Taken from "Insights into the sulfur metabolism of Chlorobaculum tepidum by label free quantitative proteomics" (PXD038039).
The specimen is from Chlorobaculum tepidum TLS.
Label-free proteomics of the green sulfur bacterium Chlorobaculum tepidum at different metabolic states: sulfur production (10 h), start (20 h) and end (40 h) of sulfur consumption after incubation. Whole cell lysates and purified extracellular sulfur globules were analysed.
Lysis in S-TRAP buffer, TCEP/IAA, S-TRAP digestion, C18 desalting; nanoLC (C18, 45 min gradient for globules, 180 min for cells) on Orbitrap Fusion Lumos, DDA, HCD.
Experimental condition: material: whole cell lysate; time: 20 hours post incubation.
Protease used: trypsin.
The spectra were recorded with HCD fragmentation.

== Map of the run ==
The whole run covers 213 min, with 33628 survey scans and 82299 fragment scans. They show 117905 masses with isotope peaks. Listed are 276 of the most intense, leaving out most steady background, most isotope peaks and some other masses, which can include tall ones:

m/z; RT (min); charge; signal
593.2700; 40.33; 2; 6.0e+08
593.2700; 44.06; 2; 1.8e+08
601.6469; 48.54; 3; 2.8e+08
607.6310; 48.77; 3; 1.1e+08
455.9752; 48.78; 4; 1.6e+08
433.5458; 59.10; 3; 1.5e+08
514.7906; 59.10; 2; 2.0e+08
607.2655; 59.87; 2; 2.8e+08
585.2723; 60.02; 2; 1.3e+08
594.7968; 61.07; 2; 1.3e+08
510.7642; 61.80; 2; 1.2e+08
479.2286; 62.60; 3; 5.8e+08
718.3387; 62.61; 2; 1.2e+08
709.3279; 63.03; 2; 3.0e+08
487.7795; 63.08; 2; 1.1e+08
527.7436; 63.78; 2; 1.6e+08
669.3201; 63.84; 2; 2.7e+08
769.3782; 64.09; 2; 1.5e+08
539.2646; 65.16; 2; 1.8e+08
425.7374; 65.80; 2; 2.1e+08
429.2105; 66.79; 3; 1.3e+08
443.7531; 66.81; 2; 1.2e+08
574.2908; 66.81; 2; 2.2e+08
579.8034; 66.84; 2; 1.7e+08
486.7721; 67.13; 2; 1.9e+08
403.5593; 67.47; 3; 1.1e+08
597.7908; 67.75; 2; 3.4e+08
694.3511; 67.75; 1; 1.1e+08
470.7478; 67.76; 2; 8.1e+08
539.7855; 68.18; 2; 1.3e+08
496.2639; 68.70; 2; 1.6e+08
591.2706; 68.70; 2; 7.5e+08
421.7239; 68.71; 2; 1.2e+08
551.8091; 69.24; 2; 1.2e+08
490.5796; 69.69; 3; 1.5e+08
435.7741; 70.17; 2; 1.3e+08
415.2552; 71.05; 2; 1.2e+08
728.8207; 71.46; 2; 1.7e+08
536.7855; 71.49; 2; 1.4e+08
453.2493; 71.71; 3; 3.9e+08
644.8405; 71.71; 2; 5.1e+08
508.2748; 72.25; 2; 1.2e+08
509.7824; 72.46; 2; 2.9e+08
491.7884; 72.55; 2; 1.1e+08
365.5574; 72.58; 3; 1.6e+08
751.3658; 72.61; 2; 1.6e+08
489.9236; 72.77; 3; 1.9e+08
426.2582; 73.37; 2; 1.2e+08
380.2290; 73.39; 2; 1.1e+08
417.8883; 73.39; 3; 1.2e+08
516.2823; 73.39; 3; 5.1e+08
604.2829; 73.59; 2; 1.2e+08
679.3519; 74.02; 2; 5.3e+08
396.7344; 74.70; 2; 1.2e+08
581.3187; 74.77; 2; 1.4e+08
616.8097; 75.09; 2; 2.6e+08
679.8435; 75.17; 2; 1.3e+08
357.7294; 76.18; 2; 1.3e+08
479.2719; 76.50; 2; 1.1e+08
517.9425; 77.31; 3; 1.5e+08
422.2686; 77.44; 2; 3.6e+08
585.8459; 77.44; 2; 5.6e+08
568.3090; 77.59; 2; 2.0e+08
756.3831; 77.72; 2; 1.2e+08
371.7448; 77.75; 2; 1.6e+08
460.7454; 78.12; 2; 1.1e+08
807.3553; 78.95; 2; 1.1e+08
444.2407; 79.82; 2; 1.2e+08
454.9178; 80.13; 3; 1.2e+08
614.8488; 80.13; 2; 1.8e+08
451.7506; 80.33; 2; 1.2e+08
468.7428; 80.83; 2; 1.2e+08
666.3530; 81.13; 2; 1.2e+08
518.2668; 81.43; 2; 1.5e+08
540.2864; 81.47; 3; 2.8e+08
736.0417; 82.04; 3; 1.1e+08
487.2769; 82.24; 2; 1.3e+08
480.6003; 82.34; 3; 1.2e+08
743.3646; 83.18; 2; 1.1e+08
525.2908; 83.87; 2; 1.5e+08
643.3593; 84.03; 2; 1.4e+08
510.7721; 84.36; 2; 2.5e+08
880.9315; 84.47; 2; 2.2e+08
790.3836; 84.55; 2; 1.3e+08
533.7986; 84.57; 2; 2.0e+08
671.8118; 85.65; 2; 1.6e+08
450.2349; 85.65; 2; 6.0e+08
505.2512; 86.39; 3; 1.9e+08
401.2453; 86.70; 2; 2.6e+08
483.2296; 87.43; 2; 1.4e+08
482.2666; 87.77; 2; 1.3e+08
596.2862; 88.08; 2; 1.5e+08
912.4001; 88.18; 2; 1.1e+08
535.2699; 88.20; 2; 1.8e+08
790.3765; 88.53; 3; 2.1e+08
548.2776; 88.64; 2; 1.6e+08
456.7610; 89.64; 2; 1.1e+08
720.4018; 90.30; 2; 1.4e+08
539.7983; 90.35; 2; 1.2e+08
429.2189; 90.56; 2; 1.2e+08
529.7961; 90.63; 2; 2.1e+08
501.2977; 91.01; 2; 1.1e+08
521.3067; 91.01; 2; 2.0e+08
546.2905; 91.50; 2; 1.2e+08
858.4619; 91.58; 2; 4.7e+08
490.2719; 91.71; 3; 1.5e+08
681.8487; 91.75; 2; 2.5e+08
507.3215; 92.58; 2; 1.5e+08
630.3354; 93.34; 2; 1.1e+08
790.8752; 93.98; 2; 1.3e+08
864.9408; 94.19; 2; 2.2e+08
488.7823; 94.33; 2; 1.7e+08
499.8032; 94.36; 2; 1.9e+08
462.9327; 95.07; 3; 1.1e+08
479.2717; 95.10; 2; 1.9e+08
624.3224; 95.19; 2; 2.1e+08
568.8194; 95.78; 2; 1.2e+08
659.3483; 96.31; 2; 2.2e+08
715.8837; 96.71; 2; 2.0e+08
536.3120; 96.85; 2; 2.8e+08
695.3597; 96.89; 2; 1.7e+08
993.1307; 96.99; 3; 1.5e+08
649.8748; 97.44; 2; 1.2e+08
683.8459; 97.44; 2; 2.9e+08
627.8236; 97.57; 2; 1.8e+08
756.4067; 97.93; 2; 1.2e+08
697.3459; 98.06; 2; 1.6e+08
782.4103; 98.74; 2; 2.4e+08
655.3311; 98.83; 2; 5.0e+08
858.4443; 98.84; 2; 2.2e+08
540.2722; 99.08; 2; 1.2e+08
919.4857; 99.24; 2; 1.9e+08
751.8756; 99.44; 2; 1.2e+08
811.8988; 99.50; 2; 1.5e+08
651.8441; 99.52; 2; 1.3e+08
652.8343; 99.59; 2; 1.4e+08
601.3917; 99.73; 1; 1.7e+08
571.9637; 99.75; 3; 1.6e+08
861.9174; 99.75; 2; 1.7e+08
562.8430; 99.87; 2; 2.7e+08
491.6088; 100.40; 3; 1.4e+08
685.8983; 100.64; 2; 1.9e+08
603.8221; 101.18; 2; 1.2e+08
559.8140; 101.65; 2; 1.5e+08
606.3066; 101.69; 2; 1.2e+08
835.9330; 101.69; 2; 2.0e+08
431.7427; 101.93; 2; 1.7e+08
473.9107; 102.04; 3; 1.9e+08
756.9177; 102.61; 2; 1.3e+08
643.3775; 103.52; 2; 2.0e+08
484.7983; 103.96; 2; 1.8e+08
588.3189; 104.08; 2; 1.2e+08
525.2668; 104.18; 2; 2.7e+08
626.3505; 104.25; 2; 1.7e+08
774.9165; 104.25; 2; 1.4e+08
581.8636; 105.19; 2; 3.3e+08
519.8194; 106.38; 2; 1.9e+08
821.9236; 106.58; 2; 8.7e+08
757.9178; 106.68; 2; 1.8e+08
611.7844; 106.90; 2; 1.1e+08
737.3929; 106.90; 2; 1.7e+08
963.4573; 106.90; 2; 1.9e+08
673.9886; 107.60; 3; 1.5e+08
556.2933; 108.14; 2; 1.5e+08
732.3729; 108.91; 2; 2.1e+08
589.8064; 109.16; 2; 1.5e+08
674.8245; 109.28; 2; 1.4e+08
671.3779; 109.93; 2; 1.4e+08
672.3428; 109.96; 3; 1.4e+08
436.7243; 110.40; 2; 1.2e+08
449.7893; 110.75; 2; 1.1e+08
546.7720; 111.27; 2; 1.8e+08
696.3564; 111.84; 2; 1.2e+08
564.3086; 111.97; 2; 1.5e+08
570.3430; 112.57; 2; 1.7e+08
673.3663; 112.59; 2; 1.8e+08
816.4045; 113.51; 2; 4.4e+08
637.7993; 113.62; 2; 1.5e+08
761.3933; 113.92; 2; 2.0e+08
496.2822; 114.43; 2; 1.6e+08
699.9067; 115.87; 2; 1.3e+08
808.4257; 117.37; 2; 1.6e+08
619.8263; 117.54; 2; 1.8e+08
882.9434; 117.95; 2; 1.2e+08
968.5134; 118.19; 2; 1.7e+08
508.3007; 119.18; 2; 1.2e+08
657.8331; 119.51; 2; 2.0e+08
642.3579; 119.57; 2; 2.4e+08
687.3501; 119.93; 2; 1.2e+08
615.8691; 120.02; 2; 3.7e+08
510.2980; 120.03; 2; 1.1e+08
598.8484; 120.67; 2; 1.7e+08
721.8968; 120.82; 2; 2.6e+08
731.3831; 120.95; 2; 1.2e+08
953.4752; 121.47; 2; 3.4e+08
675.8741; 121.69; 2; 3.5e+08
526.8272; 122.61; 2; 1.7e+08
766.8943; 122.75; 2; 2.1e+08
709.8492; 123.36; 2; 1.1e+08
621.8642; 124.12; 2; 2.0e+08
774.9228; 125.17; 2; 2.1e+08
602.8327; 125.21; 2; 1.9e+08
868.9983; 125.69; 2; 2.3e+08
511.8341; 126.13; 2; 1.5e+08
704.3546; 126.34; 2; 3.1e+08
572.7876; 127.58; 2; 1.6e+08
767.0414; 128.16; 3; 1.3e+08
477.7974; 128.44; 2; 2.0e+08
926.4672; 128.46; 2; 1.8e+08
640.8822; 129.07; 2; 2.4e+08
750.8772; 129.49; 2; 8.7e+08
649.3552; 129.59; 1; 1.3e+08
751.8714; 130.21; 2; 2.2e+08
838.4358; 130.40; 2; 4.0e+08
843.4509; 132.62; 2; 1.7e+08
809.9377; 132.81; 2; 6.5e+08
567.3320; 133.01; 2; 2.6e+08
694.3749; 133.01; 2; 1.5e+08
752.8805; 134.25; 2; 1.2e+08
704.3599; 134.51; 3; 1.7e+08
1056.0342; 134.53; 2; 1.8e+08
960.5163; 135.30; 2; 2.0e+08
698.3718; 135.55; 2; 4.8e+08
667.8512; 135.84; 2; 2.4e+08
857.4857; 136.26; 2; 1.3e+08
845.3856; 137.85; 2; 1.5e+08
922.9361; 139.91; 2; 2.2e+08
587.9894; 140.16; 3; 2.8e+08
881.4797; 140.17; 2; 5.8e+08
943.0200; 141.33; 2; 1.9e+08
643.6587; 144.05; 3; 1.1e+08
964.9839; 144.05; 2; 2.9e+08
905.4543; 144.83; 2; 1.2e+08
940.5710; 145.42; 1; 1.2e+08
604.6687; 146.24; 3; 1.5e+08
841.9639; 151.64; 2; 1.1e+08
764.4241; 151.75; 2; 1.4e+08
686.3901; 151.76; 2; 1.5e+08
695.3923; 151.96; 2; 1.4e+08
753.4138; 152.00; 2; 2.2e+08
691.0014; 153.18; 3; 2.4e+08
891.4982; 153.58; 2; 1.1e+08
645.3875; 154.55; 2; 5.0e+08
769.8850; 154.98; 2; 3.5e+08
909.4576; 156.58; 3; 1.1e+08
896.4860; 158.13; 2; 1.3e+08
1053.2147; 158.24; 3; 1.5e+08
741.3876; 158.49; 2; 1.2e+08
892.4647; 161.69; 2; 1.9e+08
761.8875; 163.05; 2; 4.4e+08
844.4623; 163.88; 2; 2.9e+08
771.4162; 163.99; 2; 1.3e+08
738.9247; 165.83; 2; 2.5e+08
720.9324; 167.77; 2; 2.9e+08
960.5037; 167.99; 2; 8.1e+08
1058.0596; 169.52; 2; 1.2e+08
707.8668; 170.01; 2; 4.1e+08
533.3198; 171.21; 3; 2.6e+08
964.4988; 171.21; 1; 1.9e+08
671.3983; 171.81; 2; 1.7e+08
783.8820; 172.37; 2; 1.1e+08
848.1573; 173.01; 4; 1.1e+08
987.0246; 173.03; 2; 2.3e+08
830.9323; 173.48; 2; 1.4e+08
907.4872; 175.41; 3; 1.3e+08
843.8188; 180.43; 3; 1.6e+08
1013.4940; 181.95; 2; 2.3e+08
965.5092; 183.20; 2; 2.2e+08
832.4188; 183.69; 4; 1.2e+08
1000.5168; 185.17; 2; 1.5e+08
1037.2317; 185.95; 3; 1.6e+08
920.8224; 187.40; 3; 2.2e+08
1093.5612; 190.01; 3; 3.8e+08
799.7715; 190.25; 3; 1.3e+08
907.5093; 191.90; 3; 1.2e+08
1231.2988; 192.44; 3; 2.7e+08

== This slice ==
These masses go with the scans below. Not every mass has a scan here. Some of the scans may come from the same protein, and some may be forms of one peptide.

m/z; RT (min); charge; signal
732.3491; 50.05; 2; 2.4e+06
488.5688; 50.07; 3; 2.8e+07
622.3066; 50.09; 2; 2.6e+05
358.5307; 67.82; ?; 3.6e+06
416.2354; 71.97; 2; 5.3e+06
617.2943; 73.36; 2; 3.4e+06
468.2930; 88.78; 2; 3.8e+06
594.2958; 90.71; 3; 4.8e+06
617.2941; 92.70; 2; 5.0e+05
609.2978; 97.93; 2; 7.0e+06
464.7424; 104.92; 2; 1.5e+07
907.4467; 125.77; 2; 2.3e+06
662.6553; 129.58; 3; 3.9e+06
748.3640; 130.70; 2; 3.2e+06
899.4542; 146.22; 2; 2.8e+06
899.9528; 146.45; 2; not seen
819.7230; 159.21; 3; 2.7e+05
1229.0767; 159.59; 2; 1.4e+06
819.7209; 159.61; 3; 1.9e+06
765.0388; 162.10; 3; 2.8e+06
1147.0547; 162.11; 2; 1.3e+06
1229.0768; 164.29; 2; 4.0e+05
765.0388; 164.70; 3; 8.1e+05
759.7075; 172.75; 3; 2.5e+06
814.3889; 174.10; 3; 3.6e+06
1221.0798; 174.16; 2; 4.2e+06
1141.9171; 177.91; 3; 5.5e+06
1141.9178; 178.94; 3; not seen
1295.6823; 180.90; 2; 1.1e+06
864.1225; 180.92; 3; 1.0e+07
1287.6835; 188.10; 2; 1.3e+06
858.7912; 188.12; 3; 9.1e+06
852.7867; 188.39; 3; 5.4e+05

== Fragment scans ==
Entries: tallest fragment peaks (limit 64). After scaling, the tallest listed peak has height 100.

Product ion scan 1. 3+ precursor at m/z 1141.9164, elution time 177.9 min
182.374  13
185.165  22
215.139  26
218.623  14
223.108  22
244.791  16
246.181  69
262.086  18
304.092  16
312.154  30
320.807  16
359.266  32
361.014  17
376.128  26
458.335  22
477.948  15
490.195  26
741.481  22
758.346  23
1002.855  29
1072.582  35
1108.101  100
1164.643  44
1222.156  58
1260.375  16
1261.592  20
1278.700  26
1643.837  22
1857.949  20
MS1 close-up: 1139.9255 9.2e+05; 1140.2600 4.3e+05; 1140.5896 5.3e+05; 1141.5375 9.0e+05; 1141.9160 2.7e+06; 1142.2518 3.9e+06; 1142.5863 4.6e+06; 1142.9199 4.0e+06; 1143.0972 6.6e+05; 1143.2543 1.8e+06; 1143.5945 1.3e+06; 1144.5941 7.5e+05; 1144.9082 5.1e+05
Peak identities: 246.181 -> y_2 +VK, 359.266 -> y_3 +I, 458.335 -> y_4 +V, 741.481 -> y_7 +PSV, 1072.582 -> y_20++, 1108.101 -> y_21++ +A, 1164.643 -> y_22++ +I, 1222.156 -> y_23++ +D, 1278.700 -> y_24++ +L, 312.154 -> b_3-H2O, 215.139 -> a_2, 262.086 -> internal NM[Oxidation], 376.128 -> internal NNM[Oxidation], 490.195 -> internal NM[Oxidation]LD
Leading candidate: ELSYNNM[Oxidation]LDIAAATGIIEEFRGEEPSVVIVK
Estimated confidence: 0.90
Other candidates: -

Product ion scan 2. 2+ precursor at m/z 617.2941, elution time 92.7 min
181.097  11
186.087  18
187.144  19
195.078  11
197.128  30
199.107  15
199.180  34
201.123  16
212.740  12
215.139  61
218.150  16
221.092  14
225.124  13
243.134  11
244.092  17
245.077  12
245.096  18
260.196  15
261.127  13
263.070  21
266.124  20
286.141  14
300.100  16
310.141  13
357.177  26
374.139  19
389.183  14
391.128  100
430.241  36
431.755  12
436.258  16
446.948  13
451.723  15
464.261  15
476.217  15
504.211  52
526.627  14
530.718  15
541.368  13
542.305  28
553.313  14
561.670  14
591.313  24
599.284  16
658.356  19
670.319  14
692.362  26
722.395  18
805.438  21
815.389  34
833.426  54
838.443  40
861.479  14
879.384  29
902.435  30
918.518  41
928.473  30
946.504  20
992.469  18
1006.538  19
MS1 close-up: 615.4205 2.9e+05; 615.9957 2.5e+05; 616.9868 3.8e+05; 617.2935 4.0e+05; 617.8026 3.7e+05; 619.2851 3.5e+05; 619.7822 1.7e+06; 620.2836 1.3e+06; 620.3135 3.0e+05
Peak identities: 218.150 -> y_2 +AK, 599.284 -> y_5 +AYM[Oxidation], 670.319 -> y_6 +A, 201.123 -> y_2-NH3
Leading candidate: YDTAIAAYM[Oxidation]AK
Estimated confidence: 0.90
Other candidates: -

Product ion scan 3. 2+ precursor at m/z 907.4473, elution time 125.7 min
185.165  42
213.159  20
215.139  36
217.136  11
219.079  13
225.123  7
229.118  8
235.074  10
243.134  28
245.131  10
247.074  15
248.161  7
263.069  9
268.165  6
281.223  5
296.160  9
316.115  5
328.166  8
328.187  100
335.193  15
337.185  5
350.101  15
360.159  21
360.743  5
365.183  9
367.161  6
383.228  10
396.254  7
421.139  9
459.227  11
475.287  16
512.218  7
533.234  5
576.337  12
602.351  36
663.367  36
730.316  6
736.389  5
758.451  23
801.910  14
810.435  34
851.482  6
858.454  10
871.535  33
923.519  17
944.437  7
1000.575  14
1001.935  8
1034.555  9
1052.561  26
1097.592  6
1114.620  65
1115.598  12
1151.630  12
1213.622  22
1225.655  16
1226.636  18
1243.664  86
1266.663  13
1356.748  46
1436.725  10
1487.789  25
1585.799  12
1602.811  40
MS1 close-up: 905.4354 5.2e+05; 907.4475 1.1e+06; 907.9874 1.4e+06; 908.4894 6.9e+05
Peak identities: 475.287 -> y_5, 576.337 -> y_6 +T, 663.367 -> y_7 +S, 810.435 -> y_8 +F, 923.519 -> y_9 +I, 1052.561 -> y_10 +E, 1151.630 -> y_11 +V, 1266.663 -> y_12 +D, 243.134 -> b_2 +EL, 1034.555 -> y_10-H2O, 1436.725 -> y_14-CH4SO, 225.123 -> b_2-H2O, 296.160 -> b_3-H2O, 215.139 -> a_2, 350.101 -> internal SM[Oxidation]D, 421.139 -> internal ASM[Oxidation]D
Leading candidate: ELASM[Oxidation]DVEIFSTGGTLK
Estimated confidence: 0.99
Other candidates: -

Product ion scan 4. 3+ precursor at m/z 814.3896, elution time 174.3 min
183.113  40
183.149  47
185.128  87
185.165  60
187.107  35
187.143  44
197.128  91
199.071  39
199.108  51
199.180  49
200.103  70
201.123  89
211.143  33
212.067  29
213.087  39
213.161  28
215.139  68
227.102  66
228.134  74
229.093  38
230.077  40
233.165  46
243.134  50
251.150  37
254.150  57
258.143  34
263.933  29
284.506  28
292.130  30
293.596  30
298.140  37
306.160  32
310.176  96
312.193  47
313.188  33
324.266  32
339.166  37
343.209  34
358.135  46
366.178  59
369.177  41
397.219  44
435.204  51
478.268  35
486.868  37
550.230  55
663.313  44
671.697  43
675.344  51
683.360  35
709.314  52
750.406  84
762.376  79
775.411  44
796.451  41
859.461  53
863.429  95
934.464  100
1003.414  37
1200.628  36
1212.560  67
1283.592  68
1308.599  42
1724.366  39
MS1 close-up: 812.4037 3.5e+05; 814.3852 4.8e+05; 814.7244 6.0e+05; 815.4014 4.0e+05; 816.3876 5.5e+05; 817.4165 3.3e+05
Peak identities: 306.160 -> y_2 +MR, 435.204 -> y_3 +E, 550.230 -> y_4 +D, 663.313 -> y_5 +L, 762.376 -> y_6 +V, 863.429 -> y_7 +T, 934.464 -> y_8 +A, 1212.560 -> y_10 +DY, 1283.592 -> y_11 +A, 229.093 -> b_2 +NN, 358.135 -> b_3 +E, 212.067 -> b_2-NH3
Leading candidate: NNESVTVVTDVADYATVLDEMR
Estimated confidence: 0.99
Other candidates: -

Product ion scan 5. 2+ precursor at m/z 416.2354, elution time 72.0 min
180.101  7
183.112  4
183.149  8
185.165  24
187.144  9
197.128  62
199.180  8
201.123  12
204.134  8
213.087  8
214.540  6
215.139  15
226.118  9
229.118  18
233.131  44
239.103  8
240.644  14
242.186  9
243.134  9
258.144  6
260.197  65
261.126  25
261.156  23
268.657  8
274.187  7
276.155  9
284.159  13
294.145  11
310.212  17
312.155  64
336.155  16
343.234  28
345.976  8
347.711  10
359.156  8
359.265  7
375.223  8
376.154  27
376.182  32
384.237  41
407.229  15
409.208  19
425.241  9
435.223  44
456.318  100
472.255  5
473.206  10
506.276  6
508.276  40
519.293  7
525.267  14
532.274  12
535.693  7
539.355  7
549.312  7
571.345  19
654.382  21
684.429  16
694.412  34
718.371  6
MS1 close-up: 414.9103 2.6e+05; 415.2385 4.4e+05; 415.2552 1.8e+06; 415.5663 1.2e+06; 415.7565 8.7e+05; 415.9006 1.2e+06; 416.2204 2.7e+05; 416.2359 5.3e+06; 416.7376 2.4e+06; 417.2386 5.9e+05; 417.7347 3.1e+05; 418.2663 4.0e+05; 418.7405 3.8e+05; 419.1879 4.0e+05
Peak identities: 260.197 -> y_2 +IK, 359.265 -> y_3 +V, 456.318 -> y_4 +P, 571.345 -> y_5 +D, 684.429 -> y_6 +L, 261.126 -> b_2 +M[Oxidation]L, 376.154 -> b_3 +D, 473.206 -> b_4 +P, 242.186 -> y_2-H2O, 197.128 -> b_2-CH4SO, 312.155 -> b_3-CH4SO, 409.208 -> b_4-CH4SO, 508.276 -> b_5-CH4SO, 233.131 -> a_2, 384.237 -> parent-CH4SO++, 407.229 -> parent-H2O++, 310.212 -> internal PVI, 425.241 -> internal LDPV
Leading candidate: M[Oxidation]LDPVIK
Estimated confidence: 0.99
Other candidates: -

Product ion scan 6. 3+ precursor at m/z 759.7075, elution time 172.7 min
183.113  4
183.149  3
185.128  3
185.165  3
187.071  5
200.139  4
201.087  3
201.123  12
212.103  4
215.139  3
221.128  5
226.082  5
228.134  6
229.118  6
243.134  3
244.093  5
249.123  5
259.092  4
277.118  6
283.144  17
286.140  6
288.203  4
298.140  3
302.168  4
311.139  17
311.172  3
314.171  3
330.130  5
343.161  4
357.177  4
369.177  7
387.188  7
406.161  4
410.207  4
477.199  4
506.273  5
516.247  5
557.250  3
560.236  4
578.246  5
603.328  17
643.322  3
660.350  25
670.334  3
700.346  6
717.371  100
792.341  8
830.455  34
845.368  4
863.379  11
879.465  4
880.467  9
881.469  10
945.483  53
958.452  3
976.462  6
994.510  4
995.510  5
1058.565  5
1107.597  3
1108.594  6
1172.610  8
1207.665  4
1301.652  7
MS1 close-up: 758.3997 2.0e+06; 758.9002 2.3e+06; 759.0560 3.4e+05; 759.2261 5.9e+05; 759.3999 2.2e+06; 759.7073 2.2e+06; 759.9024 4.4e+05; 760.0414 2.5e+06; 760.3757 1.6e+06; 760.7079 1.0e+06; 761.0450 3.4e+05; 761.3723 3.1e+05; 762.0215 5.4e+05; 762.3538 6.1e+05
Peak identities: 288.203 -> y_2 +LR, 506.273 -> y_4 +SM, 603.328 -> y_5 +P, 302.168 -> y_5++, 660.350 -> y_6 +G, 717.371 -> y_7 +G, 830.455 -> y_8 +I, 945.483 -> y_9 +D, 1058.565 -> y_10 +I, 1172.610 -> y_11 +N, 1301.652 -> y_12 +E, 187.071 -> b_2 +AD, 286.140 -> b_3 +V, 387.188 -> b_4 +T, 792.341 -> b_7 +FEE, 863.379 -> b_8 +A, 976.462 -> b_9 +I, 643.322 -> y_6-NH3, 700.346 -> y_7-NH3, 369.177 -> b_4-H2O, 516.247 -> b_5-H2O, 845.368 -> b_8-H2O, 958.452 -> b_9-H2O, 183.113 -> internal VT-H2O, 185.128 -> internal AI, 200.139 -> internal NI-CO, 201.087 -> internal EA, 201.123 -> internal VT, 212.103 -> internal GGP, 215.139 -> internal IE-CO, 221.128 -> internal TF-CO, 226.082 -> internal EN-H2O, 228.134 -> internal NI, 229.118 -> internal ID, 243.134 -> internal IE, 244.093 -> internal EN, 249.123 -> internal TF, 259.092 -> internal EE, 277.118 -> internal FE, 314.171 -> internal EAI, 330.130 -> internal EEA, 343.161 -> internal NID, 357.177 -> internal IEN, 406.161 -> internal FEE, 477.199 -> internal FEEA
Leading candidate: ADVTFEEAIENIDIGGPSMLR
Estimated confidence: 0.99
Other candidates: -

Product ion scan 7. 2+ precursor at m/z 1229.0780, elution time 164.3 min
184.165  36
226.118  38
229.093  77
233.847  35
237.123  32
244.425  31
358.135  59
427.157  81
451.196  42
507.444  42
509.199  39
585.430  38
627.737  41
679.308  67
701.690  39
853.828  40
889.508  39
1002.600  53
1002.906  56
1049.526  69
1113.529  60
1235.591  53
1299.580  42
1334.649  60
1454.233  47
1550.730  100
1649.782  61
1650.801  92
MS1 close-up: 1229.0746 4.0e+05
Against scan 4, this peptide measures about 15.99 Da heavier. Recurring here: that scan's b_2 and b_3. Moved by the same mass: that scan's y_3 to 451.196, y_5 to 679.308, y_11 to 1299.580.
Peak identities: 451.196 -> y_3 +EM[Oxidation]R, 679.308 -> y_5 +LD, 1113.529 -> y_9, 1299.580 -> y_11 +AD, 229.093 -> b_2 +NN, 358.135 -> b_3 +E, 1049.526 -> y_9-CH4SO, 1235.591 -> y_11-CH4SO, 1334.649 -> y_12-CH4SO, 1550.730 -> y_14-CH4SO, 427.157 -> b_4-H2O
Leading candidate: NNESVTVVTDVADYATVLDEM[Oxidation]R
Estimated confidence: 0.90
Other candidates: -

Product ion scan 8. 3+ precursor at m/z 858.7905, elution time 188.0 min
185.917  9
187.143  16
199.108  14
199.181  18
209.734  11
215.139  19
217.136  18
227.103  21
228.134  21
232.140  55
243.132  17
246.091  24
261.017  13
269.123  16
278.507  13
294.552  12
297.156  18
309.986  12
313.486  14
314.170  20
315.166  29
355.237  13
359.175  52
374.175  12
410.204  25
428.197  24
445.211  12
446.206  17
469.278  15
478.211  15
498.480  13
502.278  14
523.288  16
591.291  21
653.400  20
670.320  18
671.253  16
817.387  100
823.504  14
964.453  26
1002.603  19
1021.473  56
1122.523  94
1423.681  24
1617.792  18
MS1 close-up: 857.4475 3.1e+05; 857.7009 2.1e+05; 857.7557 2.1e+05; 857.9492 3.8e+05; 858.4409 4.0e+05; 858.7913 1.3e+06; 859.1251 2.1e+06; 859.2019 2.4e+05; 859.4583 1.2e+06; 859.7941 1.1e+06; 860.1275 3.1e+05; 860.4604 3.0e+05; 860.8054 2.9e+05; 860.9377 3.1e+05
Peak identities: 232.140 -> y_2 +GR, 478.211 -> y_4 +MD, 591.291 -> y_5 +I, 817.387 -> y_7 +PE, 964.453 -> y_8 +F, 1021.473 -> y_9 +G, 1122.523 -> y_10 +T, 1423.681 -> y_13 +STI, 355.237 -> b_3 +LLQ, 653.400 -> b_7, 823.504 -> b_9 +VA, 523.288 -> b_6-NH3, 199.181 -> a_2, 187.143 -> internal TI-CO, 199.108 -> internal PE-CO, 215.139 -> internal TI, 227.103 -> internal PE, 243.132 -> internal EI, 374.175 -> internal EIM
Leading candidate: LLQGAGIVAQSISTITGFPEIMDGR
Estimated confidence: 0.90
Other candidates: -

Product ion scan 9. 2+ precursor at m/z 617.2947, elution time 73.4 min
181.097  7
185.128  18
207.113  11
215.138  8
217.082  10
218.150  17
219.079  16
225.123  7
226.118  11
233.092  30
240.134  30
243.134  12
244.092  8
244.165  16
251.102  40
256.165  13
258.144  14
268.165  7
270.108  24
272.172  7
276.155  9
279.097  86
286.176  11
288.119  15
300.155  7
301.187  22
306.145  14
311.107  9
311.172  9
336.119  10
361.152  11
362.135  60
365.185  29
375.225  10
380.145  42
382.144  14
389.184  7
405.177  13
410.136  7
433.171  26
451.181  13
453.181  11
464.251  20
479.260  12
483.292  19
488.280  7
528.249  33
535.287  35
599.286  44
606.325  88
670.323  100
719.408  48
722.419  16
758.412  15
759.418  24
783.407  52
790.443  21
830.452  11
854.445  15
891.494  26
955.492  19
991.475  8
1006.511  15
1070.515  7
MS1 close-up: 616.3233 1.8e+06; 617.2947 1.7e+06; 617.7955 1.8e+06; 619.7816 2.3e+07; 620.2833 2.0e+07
Same precursor as scan 2, but 19 min earlier. Recurring here: scan 2's y_2, y_5 and y_6.
Peak identities: 218.150 -> y_2 +AK, 365.185 -> y_3 +M[Oxidation], 528.249 -> y_4 +Y, 599.286 -> y_5 +A, 670.323 -> y_6 +A, 783.407 -> y_7 +I, 854.445 -> y_8 +A, 955.492 -> y_9 +T, 1070.515 -> y_10 +D, 279.097 -> b_2 +YD, 380.145 -> b_3 +T, 451.181 -> b_4 +A, 301.187 -> y_3-CH4SO, 464.251 -> y_4-CH4SO, 535.287 -> y_5-CH4SO, 606.325 -> y_6-CH4SO, 719.408 -> y_7-CH4SO, 790.443 -> y_8-CH4SO, 891.494 -> y_9-CH4SO, 362.135 -> b_3-H2O, 433.171 -> b_4-H2O, 251.102 -> a_2, 185.128 -> internal AI, 217.082 -> internal DT, 219.079 -> internal M[Oxidation]A, 256.165 -> internal AIA, 268.165 -> internal TAI-H2O, 270.108 -> internal DTA-H2O, 286.176 -> internal TAI, 288.119 -> internal DTA, 306.145 -> internal AAY, 311.107 -> internal YM[Oxidation], 382.144 -> internal AYM[Oxidation], 453.181 -> internal AAYM[Oxidation]
Leading candidate: YDTAIAAYM[Oxidation]AK
Estimated confidence: 0.99
Other candidates: -

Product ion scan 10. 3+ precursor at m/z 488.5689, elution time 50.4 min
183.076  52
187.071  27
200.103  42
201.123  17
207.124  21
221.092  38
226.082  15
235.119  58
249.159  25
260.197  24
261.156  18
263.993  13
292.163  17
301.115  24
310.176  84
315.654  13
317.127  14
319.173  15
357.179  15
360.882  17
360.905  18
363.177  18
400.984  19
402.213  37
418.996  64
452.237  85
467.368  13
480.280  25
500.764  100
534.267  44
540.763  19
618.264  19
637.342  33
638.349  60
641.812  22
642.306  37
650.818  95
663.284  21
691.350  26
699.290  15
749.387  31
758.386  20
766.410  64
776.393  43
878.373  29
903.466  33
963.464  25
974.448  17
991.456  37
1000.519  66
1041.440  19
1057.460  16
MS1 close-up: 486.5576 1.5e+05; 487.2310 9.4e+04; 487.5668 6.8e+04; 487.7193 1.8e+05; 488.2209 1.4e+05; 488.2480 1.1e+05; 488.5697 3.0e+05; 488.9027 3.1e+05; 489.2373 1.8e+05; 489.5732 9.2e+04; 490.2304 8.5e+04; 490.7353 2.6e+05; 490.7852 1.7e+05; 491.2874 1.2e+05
Peak identities: 310.176 -> y_2 +YK, 480.280 -> y_4 +GL, 638.349 -> y_6 +SA, 766.410 -> y_7 +Q, 903.466 -> y_8 +H, 452.237 -> y_8++, 1000.519 -> y_9 +P, 500.764 -> y_9++, 650.818 -> y_12++ +GEN, 221.092 -> b_2 +YG, 1041.440 -> b_10, 292.163 -> y_2-H2O, 749.387 -> y_7-NH3, 641.812 -> y_12-H2O++, 642.306 -> y_12-NH3++, 187.071 -> internal GE, 207.124 -> internal PH-CO, 235.119 -> internal PH, 301.115 -> internal GEN, 363.177 -> internal PHQ
Leading candidate: YGENPHQSAGLYK
Estimated confidence: 0.99
Other candidates: -

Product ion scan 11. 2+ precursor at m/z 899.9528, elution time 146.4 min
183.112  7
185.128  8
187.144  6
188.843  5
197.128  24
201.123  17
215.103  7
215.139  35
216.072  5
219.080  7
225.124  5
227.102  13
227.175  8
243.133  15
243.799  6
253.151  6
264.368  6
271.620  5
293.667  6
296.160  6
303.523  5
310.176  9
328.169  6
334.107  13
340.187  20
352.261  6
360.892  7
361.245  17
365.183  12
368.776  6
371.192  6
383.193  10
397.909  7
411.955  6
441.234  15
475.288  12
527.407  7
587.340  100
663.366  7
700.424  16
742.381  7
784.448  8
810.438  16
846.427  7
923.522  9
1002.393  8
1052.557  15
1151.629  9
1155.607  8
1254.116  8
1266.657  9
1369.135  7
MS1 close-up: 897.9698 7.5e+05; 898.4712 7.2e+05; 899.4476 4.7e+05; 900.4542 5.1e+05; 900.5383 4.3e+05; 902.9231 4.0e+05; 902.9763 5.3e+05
Peak identities: 361.245 -> y_3 +TLK, 475.288 -> y_5 +GG, 663.366 -> y_7 +ST, 810.438 -> y_8 +F, 923.522 -> y_9 +I, 1052.557 -> y_10 +E, 1151.629 -> y_11 +V, 1266.657 -> y_12 +D, 243.133 -> b_2 +EL, 225.124 -> b_2-H2O, 296.160 -> b_3-H2O, 383.193 -> b_4-H2O, 215.139 -> a_2, 334.107 -> internal SMD
Leading candidate: ELASMDVEIFSTGGTLK selected as M+1
Estimated confidence: 0.99
Other candidates: -

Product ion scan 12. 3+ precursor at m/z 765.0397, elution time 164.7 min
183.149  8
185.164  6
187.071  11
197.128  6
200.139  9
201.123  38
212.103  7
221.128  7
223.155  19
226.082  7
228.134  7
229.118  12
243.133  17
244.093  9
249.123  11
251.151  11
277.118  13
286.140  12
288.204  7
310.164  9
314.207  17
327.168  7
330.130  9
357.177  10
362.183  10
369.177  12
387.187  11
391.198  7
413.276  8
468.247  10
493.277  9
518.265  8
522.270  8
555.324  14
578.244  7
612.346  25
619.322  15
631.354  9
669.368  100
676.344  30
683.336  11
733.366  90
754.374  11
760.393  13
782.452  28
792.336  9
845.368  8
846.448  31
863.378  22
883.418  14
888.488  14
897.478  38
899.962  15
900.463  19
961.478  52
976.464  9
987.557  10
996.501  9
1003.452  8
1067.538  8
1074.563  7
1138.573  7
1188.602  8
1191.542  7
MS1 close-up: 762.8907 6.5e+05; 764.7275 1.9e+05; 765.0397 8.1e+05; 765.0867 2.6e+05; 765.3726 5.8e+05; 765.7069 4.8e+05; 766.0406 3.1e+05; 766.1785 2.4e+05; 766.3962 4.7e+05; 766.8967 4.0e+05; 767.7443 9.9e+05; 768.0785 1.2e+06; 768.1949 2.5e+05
Compared with scan 6, the neutral mass is about 16.00 Da heavier. The peaks in common include that scan's b_2, b_3, b_4, b_7, b_8, b_9 and y_2. Shifted by that mass, divided by the ion's charge: scan 6's y_4 to 522.270, y_5 to 619.322, y_5++ to 310.164, y_6 to 676.344, y_7 to 733.366.
Peak identities: 288.204 -> y_2 +LR, 522.270 -> y_4 +SM[Oxidation], 619.322 -> y_5 +P, 310.164 -> y_5++, 676.344 -> y_6 +G, 733.366 -> y_7 +G, 846.448 -> y_8 +I, 961.478 -> y_9 +D, 1074.563 -> y_10 +I, 1188.602 -> y_11 +N, 187.071 -> b_2 +AD, 286.140 -> b_3 +V, 387.187 -> b_4 +T, 792.336 -> b_7 +FEE, 863.378 -> b_8 +A, 976.464 -> b_9 +I, 555.324 -> y_5-CH4SO, 612.346 -> y_6-CH4SO, 669.368 -> y_7-CH4SO, 782.452 -> y_8-CH4SO, 897.478 -> y_9-CH4SO, 369.177 -> b_4-H2O, 845.368 -> b_8-H2O, 212.103 -> internal GGP, 228.134 -> internal IGG, 330.130 -> internal EEA, 357.177 -> internal IEN
Leading candidate: ADVTFEEAIENIDIGGPSM[Oxidation]LR
Estimated confidence: 0.99
Other candidates: -

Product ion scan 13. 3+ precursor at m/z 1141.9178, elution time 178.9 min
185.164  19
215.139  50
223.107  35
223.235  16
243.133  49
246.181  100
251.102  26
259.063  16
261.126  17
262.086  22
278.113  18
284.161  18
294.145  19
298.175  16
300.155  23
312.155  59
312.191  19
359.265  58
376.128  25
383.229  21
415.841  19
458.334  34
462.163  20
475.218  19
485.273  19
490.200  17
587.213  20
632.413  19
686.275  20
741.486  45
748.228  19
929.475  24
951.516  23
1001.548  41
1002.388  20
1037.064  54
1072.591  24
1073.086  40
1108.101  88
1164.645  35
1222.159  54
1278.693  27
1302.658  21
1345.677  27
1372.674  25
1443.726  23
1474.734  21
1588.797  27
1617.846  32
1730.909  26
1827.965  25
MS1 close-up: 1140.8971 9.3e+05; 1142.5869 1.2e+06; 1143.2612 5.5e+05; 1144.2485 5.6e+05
Same precursor as scan 1. Shared peaks include scan 1's y_3, y_4, y_7, y_20++, y_21++, y_22++, y_23++ and y_24++.
Peak identities: 246.181 -> y_2 +VK, 359.265 -> y_3 +I, 458.334 -> y_4 +V, 741.486 -> y_7 +PSV, 1617.846 -> y_14, 1001.548 -> y_18++, 1037.064 -> y_19++ +A, 1072.591 -> y_20++ +A, 1108.101 -> y_21++ +A, 1164.645 -> y_22++ +I, 1222.159 -> y_23++ +D, 1278.693 -> y_24++ +L, 243.133 -> b_2 +EL, 312.155 -> b_3-H2O, 475.218 -> b_4-H2O, 215.139 -> a_2, 223.107 -> internal SY-CO, 251.102 -> internal SY, 261.126 -> internal M[Oxidation]L, 262.086 -> internal NM[Oxidation], 278.113 -> internal YN, 284.161 -> internal PSV, 300.155 -> internal DIA, 376.128 -> internal NNM[Oxidation], 383.229 -> internal PSVV, 490.200 -> internal NM[Oxidation]LD, 1073.086 -> y_20++ M+1
Leading candidate: ELSYNNM[Oxidation]LDIAAATGIIEEFRGEEPSVVIVK
Estimated confidence: 0.90
Other candidates: -

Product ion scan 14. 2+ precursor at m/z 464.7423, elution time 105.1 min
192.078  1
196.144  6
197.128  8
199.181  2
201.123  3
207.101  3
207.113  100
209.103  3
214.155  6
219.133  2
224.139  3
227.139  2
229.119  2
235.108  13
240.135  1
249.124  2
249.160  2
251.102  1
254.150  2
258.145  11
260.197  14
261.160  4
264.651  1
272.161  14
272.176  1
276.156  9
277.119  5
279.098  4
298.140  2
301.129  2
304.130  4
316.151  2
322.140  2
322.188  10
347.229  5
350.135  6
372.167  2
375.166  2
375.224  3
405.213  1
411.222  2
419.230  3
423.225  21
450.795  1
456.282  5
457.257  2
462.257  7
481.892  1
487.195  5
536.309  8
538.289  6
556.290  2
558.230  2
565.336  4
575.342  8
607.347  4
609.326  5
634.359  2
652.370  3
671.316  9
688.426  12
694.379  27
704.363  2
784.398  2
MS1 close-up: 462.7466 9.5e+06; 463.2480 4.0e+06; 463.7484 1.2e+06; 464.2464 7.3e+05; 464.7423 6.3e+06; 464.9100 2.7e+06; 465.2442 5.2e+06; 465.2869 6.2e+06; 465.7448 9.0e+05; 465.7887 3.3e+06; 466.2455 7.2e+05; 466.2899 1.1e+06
Peak identities: 276.156 -> y_2 +EK, 423.225 -> y_3 +F, 536.309 -> y_4 +I, 607.347 -> y_5 +A, 694.379 -> y_6 +S, 235.108 -> b_2 +SF, 322.140 -> b_3 +S, 258.145 -> y_2-H2O, 405.213 -> y_3-H2O, 304.130 -> b_3-H2O, 375.166 -> b_4-H2O, 207.113 -> a_2, 249.124 -> internal FE-CO, 254.150 -> internal SAI-H2O, 261.160 -> internal IF, 272.161 -> internal SAI, 277.119 -> internal FE, 419.230 -> internal FSAI
Leading candidate: SFSAIFEK
Estimated confidence: 0.99
Other candidates: -
Likely interfering peptide: QILLDSIK (2+), giving 260.197 -> y_2, 347.229 -> y_3, 462.257 -> y_4, 575.342 -> y_5, 688.426 -> y_6

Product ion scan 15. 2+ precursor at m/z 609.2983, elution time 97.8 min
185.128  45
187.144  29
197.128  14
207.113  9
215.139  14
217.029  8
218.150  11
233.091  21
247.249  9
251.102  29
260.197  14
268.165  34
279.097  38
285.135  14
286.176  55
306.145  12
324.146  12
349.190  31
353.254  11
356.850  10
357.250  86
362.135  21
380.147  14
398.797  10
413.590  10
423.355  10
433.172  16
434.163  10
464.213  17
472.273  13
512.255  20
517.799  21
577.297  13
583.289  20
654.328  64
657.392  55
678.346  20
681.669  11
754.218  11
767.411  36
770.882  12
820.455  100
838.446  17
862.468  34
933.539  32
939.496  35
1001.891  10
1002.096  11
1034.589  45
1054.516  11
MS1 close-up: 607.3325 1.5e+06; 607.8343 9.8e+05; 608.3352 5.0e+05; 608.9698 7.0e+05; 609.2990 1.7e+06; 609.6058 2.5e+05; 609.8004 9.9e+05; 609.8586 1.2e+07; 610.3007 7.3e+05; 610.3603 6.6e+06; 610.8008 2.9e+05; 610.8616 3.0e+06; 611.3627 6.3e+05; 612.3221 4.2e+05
Compared with scan 2, the neutral mass is about 15.99 Da lighter. Recurring here: scan 2's y_2. Shifted by that mass: scan 2's y_5 to 583.289, y_6 to 654.328.
Peak identities: 218.150 -> y_2 +AK, 349.190 -> y_3 +M, 512.255 -> y_4 +Y, 583.289 -> y_5 +A, 654.328 -> y_6 +A, 767.411 -> y_7 +I, 838.446 -> y_8 +A, 939.496 -> y_9 +T, 1054.516 -> y_10 +D, 279.097 -> b_2 +YD, 380.147 -> b_3 +T, 362.135 -> b_3-H2O, 433.172 -> b_4-H2O, 251.102 -> a_2, 268.165 -> internal TAI-H2O, 286.176 -> internal TAI, 306.145 -> internal AAY
Leading candidate: YDTAIAAYMAK
Estimated confidence: 0.99
Other candidates: -

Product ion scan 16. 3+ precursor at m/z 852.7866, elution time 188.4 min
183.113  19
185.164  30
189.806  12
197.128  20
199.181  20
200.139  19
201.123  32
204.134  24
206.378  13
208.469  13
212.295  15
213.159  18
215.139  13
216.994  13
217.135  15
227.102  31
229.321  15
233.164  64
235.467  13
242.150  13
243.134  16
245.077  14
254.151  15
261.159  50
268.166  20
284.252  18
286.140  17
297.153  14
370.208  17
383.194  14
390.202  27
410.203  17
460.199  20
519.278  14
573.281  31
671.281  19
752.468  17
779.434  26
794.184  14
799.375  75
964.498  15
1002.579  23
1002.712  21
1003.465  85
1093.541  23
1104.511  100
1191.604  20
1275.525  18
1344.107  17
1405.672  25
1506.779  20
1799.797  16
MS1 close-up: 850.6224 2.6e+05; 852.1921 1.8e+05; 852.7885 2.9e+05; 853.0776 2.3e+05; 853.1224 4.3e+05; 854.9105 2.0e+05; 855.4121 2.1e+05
Peak identities: 460.199 -> y_4, 573.281 -> y_5 +I, 799.375 -> y_7 +PE, 1003.465 -> y_9 +GF, 1104.511 -> y_10 +T, 1405.672 -> y_13 +STI, 752.468 -> b_8, 199.181 -> a_2, 242.150 -> internal AGI, 370.208 -> internal LQGA
Leading candidate: LLQGAGIVAQSISTITGFPEIMD[Dehydrated]GR
Estimated confidence: 0.35
Other candidates: -

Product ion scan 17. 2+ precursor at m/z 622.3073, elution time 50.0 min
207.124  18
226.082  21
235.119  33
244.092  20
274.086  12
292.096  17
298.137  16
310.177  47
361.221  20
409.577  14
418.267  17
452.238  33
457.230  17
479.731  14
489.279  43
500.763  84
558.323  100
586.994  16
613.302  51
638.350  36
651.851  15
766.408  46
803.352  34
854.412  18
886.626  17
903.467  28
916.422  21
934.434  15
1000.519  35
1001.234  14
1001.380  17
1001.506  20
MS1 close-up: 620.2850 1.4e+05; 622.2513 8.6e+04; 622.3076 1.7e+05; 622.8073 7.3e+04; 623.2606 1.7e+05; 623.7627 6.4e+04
Relative to scan 10, this peptide measures about 220.08 Da lighter. The two peak together, so the shorter may have broken off the longer in the ion source. Recurring here: that scan's y_2, y_6, y_7, y_8, y_8++, y_9 and y_9++.
Peak identities: 310.177 -> y_2 +YK, 638.350 -> y_6, 766.408 -> y_7 +Q, 903.467 -> y_8 +H, 452.238 -> y_8++, 1000.519 -> y_9 +P, 500.763 -> y_9++, 244.092 -> b_2 +EN, 934.434 -> b_9, 226.082 -> b_2-H2O, 916.422 -> b_9-H2O, 613.302 -> parent-H2O++, 207.124 -> internal PH-CO, 235.119 -> internal PH
Leading candidate: ENPHQSAGLYK
Estimated confidence: 0.99
Other candidates: -

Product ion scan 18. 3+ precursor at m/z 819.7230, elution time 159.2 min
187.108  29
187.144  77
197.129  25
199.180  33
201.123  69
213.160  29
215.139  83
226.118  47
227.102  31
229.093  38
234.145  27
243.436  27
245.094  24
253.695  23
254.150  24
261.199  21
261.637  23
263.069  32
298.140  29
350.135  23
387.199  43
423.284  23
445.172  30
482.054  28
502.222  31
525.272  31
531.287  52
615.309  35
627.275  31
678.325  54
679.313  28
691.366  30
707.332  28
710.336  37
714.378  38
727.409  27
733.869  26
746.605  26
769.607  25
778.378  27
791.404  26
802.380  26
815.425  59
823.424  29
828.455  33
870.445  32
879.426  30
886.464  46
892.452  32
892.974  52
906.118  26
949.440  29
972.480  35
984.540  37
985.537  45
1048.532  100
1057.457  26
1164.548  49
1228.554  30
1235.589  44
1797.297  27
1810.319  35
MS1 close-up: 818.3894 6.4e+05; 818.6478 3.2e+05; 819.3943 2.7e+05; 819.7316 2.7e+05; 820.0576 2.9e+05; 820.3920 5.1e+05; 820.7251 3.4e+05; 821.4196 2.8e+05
Against scan 4, the neutral mass is about 16.00 Da heavier. The peaks in common include scan 4's b_2. Shifted by that mass: scan 4's y_5 to 679.313, y_6 to 778.378, y_7 to 879.426, y_10 to 1228.554.
Peak identities: 679.313 -> y_5, 778.378 -> y_6 +V, 879.426 -> y_7 +T, 1228.554 -> y_10 +DYA, 229.093 -> b_2 +NN, 445.172 -> b_4 +ES, 387.199 -> y_3-CH4SO, 615.309 -> y_5-CH4SO, 714.378 -> y_6-CH4SO, 815.425 -> y_7-CH4SO, 886.464 -> y_8-CH4SO, 1235.589 -> y_11-CH4SO, 627.275 -> b_6-H2O
Leading candidate: NNESVTVVTDVADYATVLDEM[Oxidation]R
Estimated confidence: 0.90
Other candidates: -

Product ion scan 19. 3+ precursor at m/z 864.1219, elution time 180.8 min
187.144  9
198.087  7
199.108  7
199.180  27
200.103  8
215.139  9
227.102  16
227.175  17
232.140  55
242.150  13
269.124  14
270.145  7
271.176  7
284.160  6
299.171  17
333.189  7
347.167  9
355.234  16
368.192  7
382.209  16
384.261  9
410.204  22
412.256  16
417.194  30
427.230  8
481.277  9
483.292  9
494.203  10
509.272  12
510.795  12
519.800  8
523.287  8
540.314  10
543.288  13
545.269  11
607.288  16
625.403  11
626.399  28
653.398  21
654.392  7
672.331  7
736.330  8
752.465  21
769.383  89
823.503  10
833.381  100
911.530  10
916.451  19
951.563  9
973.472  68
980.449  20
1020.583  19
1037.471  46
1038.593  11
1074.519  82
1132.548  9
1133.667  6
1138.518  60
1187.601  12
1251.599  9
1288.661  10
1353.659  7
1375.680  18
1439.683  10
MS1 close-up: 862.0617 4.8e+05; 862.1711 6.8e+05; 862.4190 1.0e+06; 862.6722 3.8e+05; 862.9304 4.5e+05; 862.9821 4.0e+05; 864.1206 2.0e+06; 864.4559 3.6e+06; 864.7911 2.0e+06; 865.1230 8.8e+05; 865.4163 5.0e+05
Relative to scan 8, the neutral mass is about 15.99 Da heavier. Recurring here: that scan's b_3, b_7, b_9 and y_2. Moved by the same mass: that scan's y_4 to 494.203, y_5 to 607.288, y_7 to 833.381, y_8 to 980.449, y_9 to 1037.471.
Peak identities: 232.140 -> y_2 +GR, 347.167 -> y_3 +D, 494.203 -> y_4 +M[Oxidation], 607.288 -> y_5 +I, 736.330 -> y_6 +E, 833.381 -> y_7 +P, 417.194 -> y_7++, 980.449 -> y_8 +F, 1037.471 -> y_9 +G, 1138.518 -> y_10 +T, 1251.599 -> y_11 +I, 1439.683 -> y_13 +ST, 227.175 -> b_2 +LL, 355.234 -> b_3 +Q, 412.256 -> b_4 +G, 483.292 -> b_5 +A, 540.314 -> b_6 +G, 653.398 -> b_7 +I, 752.465 -> b_8 +V, 823.503 -> b_9 +A, 951.563 -> b_10 +Q, 1038.593 -> b_11 +S, 543.288 -> y_5-CH4SO, 672.331 -> y_6-CH4SO, 769.383 -> y_7-CH4SO, 916.451 -> y_8-CH4SO, 973.472 -> y_9-CH4SO, 1074.519 -> y_10-CH4SO, 1187.601 -> y_11-CH4SO, 1375.680 -> y_13-CH4SO, 523.287 -> b_6-NH3, 1020.583 -> b_11-H2O, 1133.667 -> b_12-H2O, 199.180 -> a_2, 384.261 -> a_4, 625.403 -> a_7, 187.144 -> internal TI-CO, 199.108 -> internal PE-CO, 200.103 -> internal AQ, 215.139 -> internal TI, 227.102 -> internal PE, 242.150 -> internal LQ, 299.171 -> internal LQG
Leading candidate: LLQGAGIVAQSISTITGFPEIM[Oxidation]DGR
Estimated confidence: 0.99
Other candidates: -

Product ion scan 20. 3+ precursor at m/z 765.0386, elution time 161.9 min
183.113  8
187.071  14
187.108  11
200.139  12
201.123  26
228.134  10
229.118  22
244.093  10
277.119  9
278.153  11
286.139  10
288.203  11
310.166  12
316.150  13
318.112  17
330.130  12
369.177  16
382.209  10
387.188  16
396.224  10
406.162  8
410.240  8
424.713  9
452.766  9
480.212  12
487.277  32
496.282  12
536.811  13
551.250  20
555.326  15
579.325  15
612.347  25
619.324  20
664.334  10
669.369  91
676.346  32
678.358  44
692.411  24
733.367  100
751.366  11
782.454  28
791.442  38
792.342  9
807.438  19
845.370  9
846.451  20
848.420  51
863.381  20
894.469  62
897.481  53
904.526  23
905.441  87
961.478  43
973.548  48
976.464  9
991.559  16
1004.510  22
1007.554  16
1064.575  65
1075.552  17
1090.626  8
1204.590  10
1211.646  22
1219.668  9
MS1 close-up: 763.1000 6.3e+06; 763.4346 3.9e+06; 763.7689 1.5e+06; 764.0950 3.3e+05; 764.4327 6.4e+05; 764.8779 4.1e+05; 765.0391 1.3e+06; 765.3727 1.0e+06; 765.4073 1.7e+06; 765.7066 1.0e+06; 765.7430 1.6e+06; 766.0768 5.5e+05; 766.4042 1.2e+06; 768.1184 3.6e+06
The same precursor as scan 12, but 3 min earlier. Recurring here: that scan's b_9, y_2, y_5, y_5++, y_6, y_7, y_8 and y_9.
Peak identities: 288.203 -> y_2 +LR, 619.324 -> y_5 +PSM[Oxidation], 310.166 -> y_5++, 676.346 -> y_6 +G, 733.367 -> y_7 +G, 846.451 -> y_8 +I, 961.478 -> y_9 +D, 187.071 -> b_2 +AD, 286.139 -> b_3 +V, 387.188 -> b_4 +T, 792.342 -> b_7 +FEE, 863.381 -> b_8 +A, 976.464 -> b_9 +I, 555.326 -> y_5-CH4SO, 612.347 -> y_6-CH4SO, 669.369 -> y_7-CH4SO, 782.454 -> y_8-CH4SO, 897.481 -> y_9-CH4SO, 369.177 -> b_4-H2O, 845.370 -> b_8-H2O, 228.134 -> internal IGG, 316.150 -> internal DVT, 330.130 -> internal EEA, 406.162 -> internal FEE
Leading candidate: ADVTFEEAIENIDIGGPSM[Oxidation]LR
Estimated confidence: 0.99
Other candidates: -

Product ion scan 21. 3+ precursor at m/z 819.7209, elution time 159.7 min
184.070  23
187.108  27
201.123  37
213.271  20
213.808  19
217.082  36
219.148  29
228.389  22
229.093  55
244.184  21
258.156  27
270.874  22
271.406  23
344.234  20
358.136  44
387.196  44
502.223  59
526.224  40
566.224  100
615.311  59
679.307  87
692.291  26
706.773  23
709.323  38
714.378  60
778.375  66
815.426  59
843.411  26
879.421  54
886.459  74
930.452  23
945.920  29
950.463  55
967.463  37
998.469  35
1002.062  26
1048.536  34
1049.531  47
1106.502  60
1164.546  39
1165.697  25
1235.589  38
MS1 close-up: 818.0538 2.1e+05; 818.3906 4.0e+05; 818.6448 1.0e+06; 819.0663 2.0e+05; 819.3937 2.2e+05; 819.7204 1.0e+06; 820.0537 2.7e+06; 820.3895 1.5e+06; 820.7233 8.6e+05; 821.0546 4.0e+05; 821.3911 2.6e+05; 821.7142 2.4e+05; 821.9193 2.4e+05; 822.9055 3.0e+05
Same neutral mass as scan 7, at another charge, but 5 min earlier. The peaks in common include that scan's b_2, b_3 and y_5.
Peak identities: 566.224 -> y_4, 679.307 -> y_5 +L, 778.375 -> y_6 +V, 879.421 -> y_7 +T, 950.463 -> y_8 +A, 229.093 -> b_2 +NN, 358.136 -> b_3 +E, 843.411 -> b_8, 258.156 -> y_2-CH4SO, 387.196 -> y_3-CH4SO, 502.223 -> y_4-CH4SO, 615.311 -> y_5-CH4SO, 714.378 -> y_6-CH4SO, 886.459 -> y_8-CH4SO, 1049.531 -> y_9-CH4SO, 1164.546 -> y_10-CH4SO, 1235.589 -> y_11-CH4SO, 526.224 -> b_5-H2O, 815.426 -> a_8
Leading candidate: NNESVTVVTDVADYATVLDEM[Oxidation]R
Estimated confidence: 0.90
Other candidates: -

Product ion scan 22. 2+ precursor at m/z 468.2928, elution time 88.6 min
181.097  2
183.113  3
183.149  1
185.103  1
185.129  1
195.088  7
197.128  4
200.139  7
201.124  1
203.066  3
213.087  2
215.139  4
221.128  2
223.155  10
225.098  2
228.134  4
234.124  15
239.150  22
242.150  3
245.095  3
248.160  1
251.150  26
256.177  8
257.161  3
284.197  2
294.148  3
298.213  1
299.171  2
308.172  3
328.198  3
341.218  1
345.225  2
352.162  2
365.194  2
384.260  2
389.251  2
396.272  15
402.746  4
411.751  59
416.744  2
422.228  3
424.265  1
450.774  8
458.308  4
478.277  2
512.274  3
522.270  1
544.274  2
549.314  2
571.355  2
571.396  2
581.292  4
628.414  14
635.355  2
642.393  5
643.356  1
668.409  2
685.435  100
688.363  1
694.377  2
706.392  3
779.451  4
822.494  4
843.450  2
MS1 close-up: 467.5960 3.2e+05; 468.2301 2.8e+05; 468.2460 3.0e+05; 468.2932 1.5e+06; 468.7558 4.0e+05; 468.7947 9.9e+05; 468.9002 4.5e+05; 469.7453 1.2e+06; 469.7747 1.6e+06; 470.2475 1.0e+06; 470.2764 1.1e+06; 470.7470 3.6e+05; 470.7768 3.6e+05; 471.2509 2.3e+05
Peak identities: 345.225 -> y_3 +AVR, 458.308 -> y_4 +L, 571.396 -> y_5 +L, 628.414 -> y_6 +G, 685.435 -> y_7 +G, 822.494 -> y_8 +H, 411.751 -> y_8++, 251.150 -> b_2 +IH, 308.172 -> b_3 +G, 365.194 -> b_4 +G, 478.277 -> b_5 +L, 256.177 -> y_2-H2O, 257.161 -> y_2-NH3, 328.198 -> y_3-NH3, 668.409 -> y_7-NH3, 223.155 -> a_2, 185.129 -> internal LA, 195.088 -> internal HG, 228.134 -> internal GGL, 284.197 -> internal GLL, 298.213 -> internal LLA, 341.218 -> internal GGLL
Leading candidate: IHGGLLAVR
Estimated confidence: 0.99
Other candidates: -

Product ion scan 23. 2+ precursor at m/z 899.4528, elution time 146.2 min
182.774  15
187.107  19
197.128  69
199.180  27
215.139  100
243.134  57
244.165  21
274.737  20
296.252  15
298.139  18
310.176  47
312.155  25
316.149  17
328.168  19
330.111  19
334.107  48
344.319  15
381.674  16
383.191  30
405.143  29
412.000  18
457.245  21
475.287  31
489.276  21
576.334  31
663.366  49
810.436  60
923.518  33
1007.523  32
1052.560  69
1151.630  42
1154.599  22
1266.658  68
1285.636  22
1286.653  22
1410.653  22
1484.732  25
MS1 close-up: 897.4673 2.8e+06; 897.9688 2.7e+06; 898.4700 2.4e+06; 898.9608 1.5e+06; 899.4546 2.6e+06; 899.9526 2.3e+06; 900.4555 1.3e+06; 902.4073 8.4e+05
Relative to scan 3, this peptide measures about 15.99 Da lighter. Recurring here: that scan's y_5, y_6, y_7, y_8, y_9, y_10, y_11 and y_12.
Peak identities: 475.287 -> y_5, 576.334 -> y_6 +T, 663.366 -> y_7 +S, 810.436 -> y_8 +F, 923.518 -> y_9 +I, 1052.560 -> y_10 +E, 1151.630 -> y_11 +V, 1266.658 -> y_12 +D, 1484.732 -> y_14 +SM, 243.134 -> b_2 +EL, 383.191 -> b_4-H2O, 215.139 -> a_2, 334.107 -> internal SMD, 405.143 -> internal ASMD
Leading candidate: ELASMDVEIFSTGGTLK
Estimated confidence: 0.99
Other candidates: -

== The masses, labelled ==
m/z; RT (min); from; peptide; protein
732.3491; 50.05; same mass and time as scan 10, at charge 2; YGENPHQSAGLYK; purH
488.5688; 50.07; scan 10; YGENPHQSAGLYK; purH
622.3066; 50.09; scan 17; ENPHQSAGLYK; purH
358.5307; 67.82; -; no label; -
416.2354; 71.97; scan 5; M[Oxidation]LDPVIK; purH
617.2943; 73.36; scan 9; YDTAIAAYM[Oxidation]AK; purH
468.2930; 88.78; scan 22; IHGGLLAVR; purH
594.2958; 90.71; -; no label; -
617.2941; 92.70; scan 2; YDTAIAAYM[Oxidation]AK; purH
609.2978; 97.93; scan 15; YDTAIAAYMAK; purH
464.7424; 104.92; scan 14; SFSAIFEK; purH
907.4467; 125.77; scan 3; ELASM[Oxidation]DVEIFSTGGTLK; purH
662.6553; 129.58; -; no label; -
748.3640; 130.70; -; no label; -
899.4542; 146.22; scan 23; ELASMDVEIFSTGGTLK; purH
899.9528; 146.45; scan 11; ELASMDVEIFSTGGTLK selected as M+1; purH
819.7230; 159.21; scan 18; NNESVTVVTDVADYATVLDEM[Oxidation]R; purH
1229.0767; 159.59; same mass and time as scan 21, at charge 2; NNESVTVVTDVADYATVLDEM[Oxidation]R; purH
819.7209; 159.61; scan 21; NNESVTVVTDVADYATVLDEM[Oxidation]R; purH
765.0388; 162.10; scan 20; ADVTFEEAIENIDIGGPSM[Oxidation]LR; purH
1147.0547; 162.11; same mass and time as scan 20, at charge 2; ADVTFEEAIENIDIGGPSM[Oxidation]LR; purH
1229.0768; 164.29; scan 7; NNESVTVVTDVADYATVLDEM[Oxidation]R; purH
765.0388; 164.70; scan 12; ADVTFEEAIENIDIGGPSM[Oxidation]LR; purH
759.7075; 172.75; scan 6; ADVTFEEAIENIDIGGPSMLR; purH
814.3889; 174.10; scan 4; NNESVTVVTDVADYATVLDEMR; purH
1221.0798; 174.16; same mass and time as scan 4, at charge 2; NNESVTVVTDVADYATVLDEMR; purH
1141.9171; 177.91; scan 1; ELSYNNM[Oxidation]LDIAAATGIIEEFRGEEPSVVIVK; purH
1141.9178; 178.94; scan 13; ELSYNNM[Oxidation]LDIAAATGIIEEFRGEEPSVVIVK; purH
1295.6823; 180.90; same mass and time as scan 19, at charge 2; LLQGAGIVAQSISTITGFPEIM[Oxidation]DGR; purH
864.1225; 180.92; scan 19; LLQGAGIVAQSISTITGFPEIM[Oxidation]DGR; purH
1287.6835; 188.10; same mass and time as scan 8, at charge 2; LLQGAGIVAQSISTITGFPEIMDGR; purH
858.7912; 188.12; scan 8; LLQGAGIVAQSISTITGFPEIMDGR; purH
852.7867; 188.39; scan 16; LLQGAGIVAQSISTITGFPEIMD[Dehydrated]GR (only a guess); purH, if the peptide is right

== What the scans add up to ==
- Scans 1, 2, 3, 4, 5, 6, 7, 8, 9, 10, 11, 12, 13, 14, 15, 17, 18, 19, 20, 21, 22 and 23: 11 peptides of Bifunctional purine biosynthesis protein PurH (purH, Q8KFK6). These scans cover residues 1-7, 25-66, 74-82, 116-136, 141-162, 187-197, 220-232, 241-248 and 253-283 of its 523 residues. Scan 16 may belong here too.